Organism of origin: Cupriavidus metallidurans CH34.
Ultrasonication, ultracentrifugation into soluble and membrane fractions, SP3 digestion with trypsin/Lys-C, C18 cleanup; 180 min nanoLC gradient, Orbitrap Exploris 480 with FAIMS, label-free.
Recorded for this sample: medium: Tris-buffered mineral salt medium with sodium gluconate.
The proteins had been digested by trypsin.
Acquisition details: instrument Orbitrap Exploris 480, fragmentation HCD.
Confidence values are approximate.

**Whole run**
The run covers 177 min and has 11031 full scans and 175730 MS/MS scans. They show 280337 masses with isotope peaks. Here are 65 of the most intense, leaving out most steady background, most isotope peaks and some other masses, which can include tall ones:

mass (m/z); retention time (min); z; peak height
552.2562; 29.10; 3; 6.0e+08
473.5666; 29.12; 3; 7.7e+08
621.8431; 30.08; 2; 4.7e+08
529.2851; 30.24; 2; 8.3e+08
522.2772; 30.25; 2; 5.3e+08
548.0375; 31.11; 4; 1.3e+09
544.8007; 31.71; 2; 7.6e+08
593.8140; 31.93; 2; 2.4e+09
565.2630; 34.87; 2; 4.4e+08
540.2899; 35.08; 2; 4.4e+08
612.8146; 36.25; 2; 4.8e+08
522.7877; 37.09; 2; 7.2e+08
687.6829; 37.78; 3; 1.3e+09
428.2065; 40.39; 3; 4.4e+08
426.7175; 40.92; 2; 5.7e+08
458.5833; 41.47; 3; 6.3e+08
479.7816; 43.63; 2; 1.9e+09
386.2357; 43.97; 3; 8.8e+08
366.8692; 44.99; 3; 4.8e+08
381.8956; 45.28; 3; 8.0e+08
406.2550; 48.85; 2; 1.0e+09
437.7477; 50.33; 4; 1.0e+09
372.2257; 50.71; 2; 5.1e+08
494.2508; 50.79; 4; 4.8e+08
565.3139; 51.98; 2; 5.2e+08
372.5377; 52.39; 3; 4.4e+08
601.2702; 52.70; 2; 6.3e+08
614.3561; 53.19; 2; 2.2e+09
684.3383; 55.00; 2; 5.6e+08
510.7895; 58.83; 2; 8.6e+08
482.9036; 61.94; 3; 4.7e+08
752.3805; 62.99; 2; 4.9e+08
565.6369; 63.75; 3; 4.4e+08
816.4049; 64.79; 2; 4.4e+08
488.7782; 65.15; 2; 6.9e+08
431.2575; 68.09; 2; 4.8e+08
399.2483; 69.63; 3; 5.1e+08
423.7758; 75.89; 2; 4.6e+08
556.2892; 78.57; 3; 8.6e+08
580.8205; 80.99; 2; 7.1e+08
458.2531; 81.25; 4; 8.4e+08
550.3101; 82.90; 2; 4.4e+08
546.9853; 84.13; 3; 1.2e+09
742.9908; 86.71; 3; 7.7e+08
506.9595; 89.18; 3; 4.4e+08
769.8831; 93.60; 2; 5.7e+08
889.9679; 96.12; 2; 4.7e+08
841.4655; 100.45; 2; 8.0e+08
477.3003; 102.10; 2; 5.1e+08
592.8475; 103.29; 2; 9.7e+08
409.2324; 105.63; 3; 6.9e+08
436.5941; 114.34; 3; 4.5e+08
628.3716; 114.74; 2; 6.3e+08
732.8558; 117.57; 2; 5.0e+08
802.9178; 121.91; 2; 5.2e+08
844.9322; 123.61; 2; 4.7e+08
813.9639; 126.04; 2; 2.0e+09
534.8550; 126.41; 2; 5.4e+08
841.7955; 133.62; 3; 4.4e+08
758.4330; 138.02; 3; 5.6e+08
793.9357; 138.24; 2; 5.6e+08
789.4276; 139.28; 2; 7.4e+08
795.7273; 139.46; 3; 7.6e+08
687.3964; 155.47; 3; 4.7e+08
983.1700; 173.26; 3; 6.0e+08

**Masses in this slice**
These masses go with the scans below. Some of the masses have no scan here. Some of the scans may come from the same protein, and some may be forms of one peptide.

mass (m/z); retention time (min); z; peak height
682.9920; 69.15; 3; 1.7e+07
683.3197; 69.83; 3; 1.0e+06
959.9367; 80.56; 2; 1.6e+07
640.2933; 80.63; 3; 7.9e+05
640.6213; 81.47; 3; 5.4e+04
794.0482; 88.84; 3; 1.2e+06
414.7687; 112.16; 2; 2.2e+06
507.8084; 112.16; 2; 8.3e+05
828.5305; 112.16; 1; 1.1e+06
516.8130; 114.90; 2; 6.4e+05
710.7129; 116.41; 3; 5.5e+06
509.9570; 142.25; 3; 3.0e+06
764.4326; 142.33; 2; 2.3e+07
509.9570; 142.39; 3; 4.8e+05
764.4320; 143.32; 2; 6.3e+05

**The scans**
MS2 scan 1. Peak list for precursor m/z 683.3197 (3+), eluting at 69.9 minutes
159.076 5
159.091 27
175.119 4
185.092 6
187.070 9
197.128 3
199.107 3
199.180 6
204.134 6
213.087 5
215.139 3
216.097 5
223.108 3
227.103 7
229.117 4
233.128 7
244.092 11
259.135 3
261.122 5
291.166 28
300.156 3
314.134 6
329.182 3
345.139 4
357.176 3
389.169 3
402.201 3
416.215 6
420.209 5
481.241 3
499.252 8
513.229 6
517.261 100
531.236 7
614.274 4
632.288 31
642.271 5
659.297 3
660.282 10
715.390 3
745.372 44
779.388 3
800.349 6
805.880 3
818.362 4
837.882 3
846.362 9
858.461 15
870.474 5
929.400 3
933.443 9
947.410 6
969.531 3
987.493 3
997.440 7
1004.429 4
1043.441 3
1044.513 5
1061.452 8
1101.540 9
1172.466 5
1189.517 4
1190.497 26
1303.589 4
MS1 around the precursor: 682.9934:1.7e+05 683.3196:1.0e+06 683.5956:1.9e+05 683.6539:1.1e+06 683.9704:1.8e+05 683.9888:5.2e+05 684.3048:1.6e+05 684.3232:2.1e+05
Fragment annotation:
204.13 y2 +GK
291.17 y3 +S
420.21 y4 +E
517.26 y5 +P
259.14 y5^2+
632.29 y6 +D
745.37 y7 +L
858.46 y8 +I
987.49 y9 +E
1044.51 y10 +G
1101.54 y11 +G
416.22 b4
531.24 b5 +N(+0.98)
660.28 b6 +E
846.36 b7 +W
947.41 b8 +T
1004.43 b9 +G
1061.45 b10 +G
1190.50 b11 +E
1303.59 b12 +I
402.20 y4-H2O
499.25 y5-H2O
614.27 y6-H2O
513.23 b5-H2O
642.27 b6-H2O
929.40 b8-H2O
1043.44 b10-H2O
818.36 a7
159.08 internal TG
185.09 internal DP-CO
187.07 internal AD
199.11 internal PE-CO
213.09 internal DP
216.10 internal TGG
227.10 internal PE
229.12 internal LD
244.09 internal GGE
300.16 internal GEI
314.13 internal PES
345.14 internal TGGE
357.18 internal GGEI
159.09 immonium W
Call: KTADN(+0.98)EWTGGEILDPESGK (high, 98%)
From: DUF2147 domain-containing protein (Rmet_3075, Q1LIS9)

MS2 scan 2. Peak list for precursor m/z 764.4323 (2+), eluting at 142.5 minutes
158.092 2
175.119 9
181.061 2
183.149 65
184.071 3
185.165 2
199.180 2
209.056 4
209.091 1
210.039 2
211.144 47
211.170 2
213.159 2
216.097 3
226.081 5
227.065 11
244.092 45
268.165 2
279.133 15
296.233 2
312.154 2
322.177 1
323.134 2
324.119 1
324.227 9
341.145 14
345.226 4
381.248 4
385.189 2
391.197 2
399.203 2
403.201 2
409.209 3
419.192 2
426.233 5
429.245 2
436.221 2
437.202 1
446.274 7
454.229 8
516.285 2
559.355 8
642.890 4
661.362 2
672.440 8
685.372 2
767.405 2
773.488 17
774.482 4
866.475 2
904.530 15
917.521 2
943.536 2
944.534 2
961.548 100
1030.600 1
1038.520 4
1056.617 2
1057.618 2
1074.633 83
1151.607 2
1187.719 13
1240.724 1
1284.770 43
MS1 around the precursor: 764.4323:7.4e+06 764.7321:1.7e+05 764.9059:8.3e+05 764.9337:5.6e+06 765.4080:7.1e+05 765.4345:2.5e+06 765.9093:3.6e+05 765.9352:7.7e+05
Fragment annotation:
175.12 y1 +R
345.23 y3 +GL
446.27 y4 +T
559.36 y5 +L
672.44 y6 +L
773.49 y7 +T
904.53 y8 +M
961.55 y9 +G
1074.63 y10 +I
1187.72 y11 +I
1284.77 y12 +P
642.89 y12^2+
244.09 b2 +DQ
341.15 b3 +P
454.23 b4 +I
158.09 y1-NH3
429.25 y4-NH3
943.54 y9-H2O
1056.62 y10-H2O
226.08 b2-H2O
227.07 b2-NH3
323.13 b3-H2O
324.12 b3-NH3
436.22 b4-H2O
437.20 b4-NH3
216.10 a2
426.23 a4
183.15 internal PI-CO
211.14 internal PI
324.23 internal PII
381.25 internal PIIG
403.20 internal IGMT
1057.62 y10-H2O 13C
Call: DQPIIGMTLLTGLR (high, 99%)
From: DUF2147 domain-containing protein (Rmet_3075, Q1LIS9)

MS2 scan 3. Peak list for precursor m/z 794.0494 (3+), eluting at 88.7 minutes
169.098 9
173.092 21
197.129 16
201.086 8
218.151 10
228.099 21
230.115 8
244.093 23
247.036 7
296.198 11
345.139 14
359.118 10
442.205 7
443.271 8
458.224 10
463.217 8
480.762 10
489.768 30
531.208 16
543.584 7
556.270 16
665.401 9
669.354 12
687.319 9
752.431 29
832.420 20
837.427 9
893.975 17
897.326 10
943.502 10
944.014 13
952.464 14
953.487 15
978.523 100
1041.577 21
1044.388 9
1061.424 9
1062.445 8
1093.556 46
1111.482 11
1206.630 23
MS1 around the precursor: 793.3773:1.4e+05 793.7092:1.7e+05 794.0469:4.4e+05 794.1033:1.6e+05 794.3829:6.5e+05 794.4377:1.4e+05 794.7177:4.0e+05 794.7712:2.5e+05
Fragment annotation:
665.40 y5
752.43 y6 +S
978.52 y8 +PE
489.77 y8^2+
1093.56 y9 +D
1206.63 y10 +L
832.42 y15^2+
173.09 b2 +TA
531.21 b5 +DNE
1061.42 b10
480.76 y8-H2O^2+
1044.39 b10-NH3
244.09 internal NE
345.14 internal TGGE
359.12 internal DNE
556.27 internal PESGK(+57.02)
669.35 internal PESGK(+57.02)L
Call: TADNEWTGGEILDPESGK(+57.02)LYK (very low, 35%); alternatively another sequence or form (medium, 65%)
From: DUF2147 domain-containing protein (Rmet_3075, Q1LIS9), if the peptide is right

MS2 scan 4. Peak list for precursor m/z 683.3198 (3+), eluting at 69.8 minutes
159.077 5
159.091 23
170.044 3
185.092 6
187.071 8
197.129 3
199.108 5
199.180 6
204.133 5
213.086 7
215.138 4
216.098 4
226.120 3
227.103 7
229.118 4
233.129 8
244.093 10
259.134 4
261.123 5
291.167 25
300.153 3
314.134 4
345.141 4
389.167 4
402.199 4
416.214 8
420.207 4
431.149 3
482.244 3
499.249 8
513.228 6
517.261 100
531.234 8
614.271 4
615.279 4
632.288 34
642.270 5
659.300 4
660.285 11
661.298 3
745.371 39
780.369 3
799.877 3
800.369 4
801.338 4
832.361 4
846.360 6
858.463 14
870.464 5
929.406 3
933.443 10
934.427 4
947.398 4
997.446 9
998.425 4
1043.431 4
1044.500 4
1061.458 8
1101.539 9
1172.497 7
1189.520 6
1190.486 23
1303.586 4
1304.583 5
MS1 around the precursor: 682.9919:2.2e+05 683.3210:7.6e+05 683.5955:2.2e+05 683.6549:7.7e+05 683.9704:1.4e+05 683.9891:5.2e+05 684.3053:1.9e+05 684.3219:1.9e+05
The same precursor as scan 1 and at about the same time. Shared peaks include scan 1's y4, y5, y5^2+, y6, y7, y8, y10 and y11.
Fragment annotation:
204.13 y2 +GK
291.17 y3 +S
420.21 y4 +E
517.26 y5 +P
259.13 y5^2+
632.29 y6 +D
745.37 y7 +L
858.46 y8 +I
1044.50 y10 +GE
1101.54 y11 +G
416.21 b4
531.23 b5 +N(+0.98)
660.29 b6 +E
846.36 b7 +W
947.40 b8 +T
1061.46 b10 +GG
1190.49 b11 +E
1303.59 b12 +I
402.20 y4-H2O
499.25 y5-H2O
614.27 y6-H2O
513.23 b5-H2O
642.27 b6-H2O
929.41 b8-H2O
1043.43 b10-H2O
1172.50 b11-H2O
159.08 internal TG
185.09 internal DP-CO
187.07 internal AD
199.11 internal PE-CO
213.09 internal DP
216.10 internal TGG
227.10 internal PE
229.12 internal LD
244.09 internal GGE
300.15 internal GEI
314.13 internal PES
345.14 internal TGGE
159.09 immonium W
1304.58 b12 13C
Call: KTADN(+0.98)EWTGGEILDPESGK (fairly high, 95%)
From: DUF2147 domain-containing protein (Rmet_3075, Q1LIS9)

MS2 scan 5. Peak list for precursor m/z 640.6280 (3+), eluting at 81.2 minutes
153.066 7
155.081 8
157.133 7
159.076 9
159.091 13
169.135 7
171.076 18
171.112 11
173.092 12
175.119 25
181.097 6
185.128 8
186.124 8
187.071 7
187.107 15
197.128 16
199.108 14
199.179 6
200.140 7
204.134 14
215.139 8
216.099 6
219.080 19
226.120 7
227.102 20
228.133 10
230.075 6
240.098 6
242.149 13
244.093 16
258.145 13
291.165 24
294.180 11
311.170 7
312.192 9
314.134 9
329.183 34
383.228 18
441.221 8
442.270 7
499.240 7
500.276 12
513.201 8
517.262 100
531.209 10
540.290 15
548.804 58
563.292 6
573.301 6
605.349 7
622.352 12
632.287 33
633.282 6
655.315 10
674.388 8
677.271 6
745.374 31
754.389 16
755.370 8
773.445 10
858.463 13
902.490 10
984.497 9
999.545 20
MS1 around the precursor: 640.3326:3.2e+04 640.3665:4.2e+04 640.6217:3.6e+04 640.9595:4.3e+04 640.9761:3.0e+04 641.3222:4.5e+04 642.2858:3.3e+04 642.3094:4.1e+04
Fragment annotation:
204.13 y2 +GK
291.17 y3 +S
517.26 y5 +PE
632.29 y6 +D
745.37 y7 +L
858.46 y8 +I
173.09 b2 +TA
531.21 b5 +DNE
186.12 y2-H2O
187.11 y2-NH3
155.08 b2-H2O
513.20 b5-H2O
216.10 internal TGG
244.09 internal GGE
314.13 internal PES
159.09 immonium W
Call: TADNEWTGGEILDPESGK at M+1 (fairly high, 90%)
From: DUF2147 domain-containing protein (Rmet_3075, Q1LIS9)

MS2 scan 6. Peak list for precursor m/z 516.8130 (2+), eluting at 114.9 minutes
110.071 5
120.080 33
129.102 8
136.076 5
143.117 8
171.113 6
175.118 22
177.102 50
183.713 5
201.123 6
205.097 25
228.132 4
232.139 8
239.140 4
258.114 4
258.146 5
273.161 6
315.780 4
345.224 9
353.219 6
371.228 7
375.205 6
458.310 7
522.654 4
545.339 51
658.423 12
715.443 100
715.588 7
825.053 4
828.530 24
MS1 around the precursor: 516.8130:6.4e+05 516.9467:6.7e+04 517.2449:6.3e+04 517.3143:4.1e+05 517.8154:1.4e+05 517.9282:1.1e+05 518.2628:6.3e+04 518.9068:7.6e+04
Fragment annotation:
175.12 y1 +R
232.14 y2 +G
345.22 y3 +I
458.31 y4 +L
545.34 y5 +S
658.42 y6 +I
715.44 y7 +G
828.53 y8 +I
205.10 b2 +GF
375.21 b4 +IG
177.10 a2
143.12 internal IG-CO
171.11 internal IG
201.12 internal IS
258.15 internal GIS
371.23 internal IGIS
120.08 immonium F
Call: GFIGISLIGR (high, 99%)
From: DUF2147 domain-containing protein (Rmet_3075, Q1LIS9)

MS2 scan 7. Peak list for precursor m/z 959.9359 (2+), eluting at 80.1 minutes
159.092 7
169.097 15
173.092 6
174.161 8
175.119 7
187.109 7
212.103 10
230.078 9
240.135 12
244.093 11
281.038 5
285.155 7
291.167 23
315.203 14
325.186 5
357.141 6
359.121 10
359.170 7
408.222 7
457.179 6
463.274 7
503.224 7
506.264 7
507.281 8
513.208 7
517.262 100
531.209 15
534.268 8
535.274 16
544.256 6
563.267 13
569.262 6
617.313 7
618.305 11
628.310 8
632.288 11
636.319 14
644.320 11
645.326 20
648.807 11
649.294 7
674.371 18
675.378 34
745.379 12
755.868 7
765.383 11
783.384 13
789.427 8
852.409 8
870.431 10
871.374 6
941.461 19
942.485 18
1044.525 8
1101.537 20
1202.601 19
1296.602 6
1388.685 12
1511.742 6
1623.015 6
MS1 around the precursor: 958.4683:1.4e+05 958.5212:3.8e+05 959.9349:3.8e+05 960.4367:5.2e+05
Compared with scan 1, the neutral mass is about 129.08 Da lighter. Recurring here: that scan's y3, y5, y6, y7, y10 and y11. Shifted by that mass: that scan's b6 to 531.21 (b5 here).
Fragment annotation:
291.17 y3 +SGK
517.26 y5 +PE
632.29 y6 +D
745.38 y7 +L
1044.53 y10 +GEI
1101.54 y11 +G
1202.60 y12 +T
1388.69 y13 +W
173.09 b2 +TA
531.21 b5 +DNE
187.11 y2-NH3
244.09 internal GGE
359.12 internal DNE
159.09 immonium W
Call: TADNEWTGGEILDPESGK (high, 99%)
From: DUF2147 domain-containing protein (Rmet_3075, Q1LIS9)

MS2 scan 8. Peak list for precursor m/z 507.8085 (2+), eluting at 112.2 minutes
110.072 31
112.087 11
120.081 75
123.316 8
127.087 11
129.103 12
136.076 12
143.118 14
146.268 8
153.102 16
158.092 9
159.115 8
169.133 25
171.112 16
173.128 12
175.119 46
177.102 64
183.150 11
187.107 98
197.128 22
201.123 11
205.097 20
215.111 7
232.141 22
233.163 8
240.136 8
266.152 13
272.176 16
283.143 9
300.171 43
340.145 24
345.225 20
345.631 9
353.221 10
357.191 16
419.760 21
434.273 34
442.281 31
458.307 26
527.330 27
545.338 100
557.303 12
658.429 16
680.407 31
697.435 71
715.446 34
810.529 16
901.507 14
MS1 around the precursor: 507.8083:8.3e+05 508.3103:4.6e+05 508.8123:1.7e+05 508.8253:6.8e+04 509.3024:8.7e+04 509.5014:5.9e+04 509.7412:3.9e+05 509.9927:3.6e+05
Fragment annotation: none
Call: unassigned

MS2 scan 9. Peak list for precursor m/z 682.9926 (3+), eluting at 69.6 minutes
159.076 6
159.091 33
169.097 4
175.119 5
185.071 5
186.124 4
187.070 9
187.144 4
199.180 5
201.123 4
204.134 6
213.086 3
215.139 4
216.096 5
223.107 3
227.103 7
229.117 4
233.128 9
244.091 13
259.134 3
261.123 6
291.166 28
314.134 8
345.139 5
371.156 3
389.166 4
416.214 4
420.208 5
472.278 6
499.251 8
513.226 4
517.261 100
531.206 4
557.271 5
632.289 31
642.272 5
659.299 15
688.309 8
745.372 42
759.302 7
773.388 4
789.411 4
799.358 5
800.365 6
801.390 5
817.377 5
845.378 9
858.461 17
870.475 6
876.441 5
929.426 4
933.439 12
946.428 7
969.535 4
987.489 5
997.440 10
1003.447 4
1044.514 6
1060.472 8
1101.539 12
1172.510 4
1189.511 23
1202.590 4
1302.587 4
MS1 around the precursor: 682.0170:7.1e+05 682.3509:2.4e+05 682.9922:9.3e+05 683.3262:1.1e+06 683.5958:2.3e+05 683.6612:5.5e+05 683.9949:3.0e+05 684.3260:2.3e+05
Against scan 1, the neutral mass is about 0.98 Da lighter. Shared peaks include that scan's y4, y5, y5^2+, y6, y7, y8, y10 and y11. Moved by the same mass: that scan's b6 to 659.30, b7 to 845.38, b8 to 946.43, b9 to 1003.45, b10 to 1060.47.
Fragment annotation:
204.13 y2 +GK
291.17 y3 +S
420.21 y4 +E
517.26 y5 +P
259.13 y5^2+
632.29 y6 +D
745.37 y7 +L
858.46 y8 +I
1044.51 y10 +GE
1101.54 y11 +G
1202.59 y12 +T
416.21 b4
659.30 b6 +NE
845.38 b7 +W
946.43 b8 +T
1003.45 b9 +G
1060.47 b10 +G
1189.51 b11 +E
1302.59 b12 +I
186.12 y2-H2O
499.25 y5-H2O
513.23 b5-NH3
642.27 b6-NH3
159.08 internal TG
187.07 internal AD
201.12 internal LD-CO
213.09 internal DP
216.10 internal TGG
227.10 internal PE
229.12 internal LD
244.09 internal NE
314.13 internal PES
345.14 internal TGGE
371.16 internal PESG
159.09 immonium W
Call: KTADNEWTGGEILDPESGK (high, 99%)
From: DUF2147 domain-containing protein (Rmet_3075, Q1LIS9)

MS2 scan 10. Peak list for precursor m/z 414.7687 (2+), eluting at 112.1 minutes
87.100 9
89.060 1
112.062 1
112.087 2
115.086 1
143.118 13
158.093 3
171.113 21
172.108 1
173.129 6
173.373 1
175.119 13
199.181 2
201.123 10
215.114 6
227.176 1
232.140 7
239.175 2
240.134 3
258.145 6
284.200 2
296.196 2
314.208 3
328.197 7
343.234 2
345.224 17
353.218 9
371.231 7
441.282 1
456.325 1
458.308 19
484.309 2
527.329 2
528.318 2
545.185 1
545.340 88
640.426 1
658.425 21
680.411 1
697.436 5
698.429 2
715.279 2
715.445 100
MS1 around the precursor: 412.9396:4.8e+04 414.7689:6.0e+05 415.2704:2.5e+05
Compared with scan 6, this peptide measures about 204.09 Da lighter. Shared peaks include that scan's y1, y2, y3, y4, y5, y6 and y7. Moved by the same mass: scan 6's b4 to 171.11 (b2 here).
Fragment annotation:
175.12 y1 +R
232.14 y2 +G
345.22 y3 +I
458.31 y4 +L
545.34 y5 +S
658.43 y6 +I
715.45 y7 +G
171.11 b2 +IG
284.20 b3 +I
371.23 b4 +S
484.31 b5 +L
158.09 y1-NH3
215.11 y2-NH3
328.20 y3-NH3
441.28 y4-NH3
527.33 y5-H2O
528.32 y5-NH3
697.44 y7-H2O
353.22 b4-H2O
143.12 a2
343.23 a4
173.13 internal IS-CO
199.18 internal LI-CO
201.12 internal IS
227.18 internal LI
240.13 internal GIS-H2O
258.15 internal GIS
296.20 internal ISL-H2O
314.21 internal ISL
112.09 immonium R-NH3
Call: IGISLIGR (high, 99%)
From: DUF2147 domain-containing protein (Rmet_3075, Q1LIS9)

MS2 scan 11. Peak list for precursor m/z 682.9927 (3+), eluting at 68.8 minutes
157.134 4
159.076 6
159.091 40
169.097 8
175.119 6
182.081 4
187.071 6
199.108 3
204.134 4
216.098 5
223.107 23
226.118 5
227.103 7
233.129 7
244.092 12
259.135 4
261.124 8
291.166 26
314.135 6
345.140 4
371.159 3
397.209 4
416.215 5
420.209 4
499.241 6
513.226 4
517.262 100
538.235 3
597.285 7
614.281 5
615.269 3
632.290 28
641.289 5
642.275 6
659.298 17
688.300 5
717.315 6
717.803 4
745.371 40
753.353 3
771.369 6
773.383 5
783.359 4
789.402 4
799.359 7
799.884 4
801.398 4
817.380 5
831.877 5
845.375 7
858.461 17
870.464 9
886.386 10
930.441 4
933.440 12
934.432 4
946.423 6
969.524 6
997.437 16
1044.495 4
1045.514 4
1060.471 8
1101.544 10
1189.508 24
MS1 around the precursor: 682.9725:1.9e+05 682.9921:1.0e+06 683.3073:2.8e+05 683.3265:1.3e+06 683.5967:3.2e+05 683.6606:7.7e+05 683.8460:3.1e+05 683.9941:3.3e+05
Same precursor as scan 9. The peaks in common include that scan's y3, y4, y5, y5^2+, y6, y7, y8 and y11.
Fragment annotation:
204.13 y2 +GK
291.17 y3 +S
420.21 y4 +E
517.26 y5 +P
259.14 y5^2+
632.29 y6 +D
745.37 y7 +L
858.46 y8 +I
1101.54 y11 +GGE
416.22 b4
659.30 b6 +NE
845.38 b7 +W
946.42 b8 +T
1060.47 b10 +GG
1189.51 b11 +E
614.28 y6-H2O
615.27 y6-NH3
513.23 b5-NH3
641.29 b6-H2O
642.28 b6-NH3
817.38 a7
159.08 internal TG
187.07 internal AD
199.11 internal PE-CO
216.10 internal TGG
227.10 internal PE
244.09 internal NE
314.14 internal PES
345.14 internal TGGE
371.16 internal PESG
159.09 immonium W
Call: KTADNEWTGGEILDPESGK (high, 99%)
From: DUF2147 domain-containing protein (Rmet_3075, Q1LIS9)

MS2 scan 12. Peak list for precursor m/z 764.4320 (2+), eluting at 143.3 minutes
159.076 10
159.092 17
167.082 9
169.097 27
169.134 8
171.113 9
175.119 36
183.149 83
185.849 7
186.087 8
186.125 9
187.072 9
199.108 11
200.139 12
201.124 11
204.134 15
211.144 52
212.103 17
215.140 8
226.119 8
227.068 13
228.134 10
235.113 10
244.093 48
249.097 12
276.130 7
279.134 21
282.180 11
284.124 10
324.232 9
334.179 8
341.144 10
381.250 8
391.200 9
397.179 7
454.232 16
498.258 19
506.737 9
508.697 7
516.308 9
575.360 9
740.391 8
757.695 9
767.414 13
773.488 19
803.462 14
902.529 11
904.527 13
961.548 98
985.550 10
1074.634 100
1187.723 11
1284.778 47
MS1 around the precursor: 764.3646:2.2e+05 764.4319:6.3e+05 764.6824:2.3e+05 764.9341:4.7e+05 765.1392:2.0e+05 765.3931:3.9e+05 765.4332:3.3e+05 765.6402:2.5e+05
Same precursor as scan 2. Shared peaks include scan 2's b4, y1, y7, y8, y9, y10, y11 and y12.
Fragment annotation:
175.12 y1 +R
773.49 y7
904.53 y8 +M
961.55 y9 +G
1074.63 y10 +I
1187.72 y11 +I
1284.78 y12 +P
244.09 b2 +DQ
341.14 b3 +P
454.23 b4 +I
227.07 b2-NH3
159.08 internal TG
171.11 internal IG
183.15 internal PI-CO
211.14 internal PI
215.14 internal TL
226.12 internal QP
381.25 internal PIIG
Call: DQPIIGMTLLTGLR (high, 99%)
From: DUF2147 domain-containing protein (Rmet_3075, Q1LIS9)

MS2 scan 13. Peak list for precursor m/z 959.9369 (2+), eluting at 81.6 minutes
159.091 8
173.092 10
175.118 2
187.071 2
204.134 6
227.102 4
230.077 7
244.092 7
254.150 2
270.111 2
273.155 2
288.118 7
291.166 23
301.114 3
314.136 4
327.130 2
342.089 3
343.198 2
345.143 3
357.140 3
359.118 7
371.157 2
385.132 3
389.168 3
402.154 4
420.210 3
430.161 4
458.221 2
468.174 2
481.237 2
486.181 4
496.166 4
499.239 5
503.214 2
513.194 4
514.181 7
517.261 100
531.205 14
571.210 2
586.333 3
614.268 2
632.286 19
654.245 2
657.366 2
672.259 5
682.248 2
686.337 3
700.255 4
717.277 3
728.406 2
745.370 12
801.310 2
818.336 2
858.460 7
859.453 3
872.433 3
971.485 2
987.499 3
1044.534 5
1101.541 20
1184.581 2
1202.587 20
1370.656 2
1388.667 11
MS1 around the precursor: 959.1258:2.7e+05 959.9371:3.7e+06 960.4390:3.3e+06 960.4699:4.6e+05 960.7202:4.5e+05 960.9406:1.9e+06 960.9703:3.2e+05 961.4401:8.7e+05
The same precursor as scan 7, but 2 min later. Recurring here: that scan's b5, y3, y5, y6, y7, y11, y12 and y13.
Fragment annotation:
204.13 y2 +GK
291.17 y3 +S
420.21 y4 +E
517.26 y5 +P
632.29 y6 +D
745.37 y7 +L
858.46 y8 +I
987.50 y9 +E
1101.54 y11 +GG
1202.59 y12 +T
1388.67 y13 +W
173.09 b2 +TA
288.12 b3 +D
531.21 b5 +NE
717.28 b6 +W
818.34 b7 +T
273.16 y3-H2O
1184.58 y12-H2O
1370.66 y13-H2O
270.11 b3-H2O
385.13 b4-NH3
513.19 b5-H2O
514.18 b5-NH3
700.26 b6-NH3
801.31 b7-NH3
187.07 internal AD
227.10 internal PE
230.08 internal DN
244.09 internal NE
301.11 internal ADN
314.14 internal PES
345.14 internal TGGE
359.12 internal DNE
371.16 internal PESG
159.09 immonium W
Call: TADNEWTGGEILDPESGK (high, 99%)
From: DUF2147 domain-containing protein (Rmet_3075, Q1LIS9)

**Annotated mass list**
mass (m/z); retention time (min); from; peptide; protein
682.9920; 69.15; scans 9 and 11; KTADNEWTGGEILDPESGK; DUF2147 domain-containing protein (Q1LIS9)
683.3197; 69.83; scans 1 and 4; KTADN(+0.98)EWTGGEILDPESGK; DUF2147 domain-containing protein (Q1LIS9)
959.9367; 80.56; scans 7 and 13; TADNEWTGGEILDPESGK; DUF2147 domain-containing protein (Q1LIS9)
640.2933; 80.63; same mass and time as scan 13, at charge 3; TADNEWTGGEILDPESGK; DUF2147 domain-containing protein (Q1LIS9)
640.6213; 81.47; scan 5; TADNEWTGGEILDPESGK at M+1; DUF2147 domain-containing protein (Q1LIS9)
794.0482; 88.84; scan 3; TADNEWTGGEILDPESGK(+57.02)LYK (only a guess); DUF2147 domain-containing protein (Q1LIS9), if the peptide is right
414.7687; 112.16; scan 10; IGISLIGR; DUF2147 domain-containing protein (Q1LIS9)
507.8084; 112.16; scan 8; unlabelled; -
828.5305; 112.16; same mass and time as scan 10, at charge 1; IGISLIGR; DUF2147 domain-containing protein (Q1LIS9)
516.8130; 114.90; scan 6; GFIGISLIGR; DUF2147 domain-containing protein (Q1LIS9)
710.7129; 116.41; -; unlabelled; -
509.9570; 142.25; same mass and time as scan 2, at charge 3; DQPIIGMTLLTGLR; DUF2147 domain-containing protein (Q1LIS9)
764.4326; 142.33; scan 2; DQPIIGMTLLTGLR; DUF2147 domain-containing protein (Q1LIS9)
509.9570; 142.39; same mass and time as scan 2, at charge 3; DQPIIGMTLLTGLR; DUF2147 domain-containing protein (Q1LIS9)
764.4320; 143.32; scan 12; DQPIIGMTLLTGLR; DUF2147 domain-containing protein (Q1LIS9)

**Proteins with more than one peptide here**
- Scans 1, 2, 4, 5, 6, 7, 9, 10, 11, 12 and 13: 5 peptides of DUF2147 domain-containing protein (Rmet_3075, Q1LIS9). These scans cover residues 85-117 and 136-145 of its 153 residues. Scan 3 may belong here too.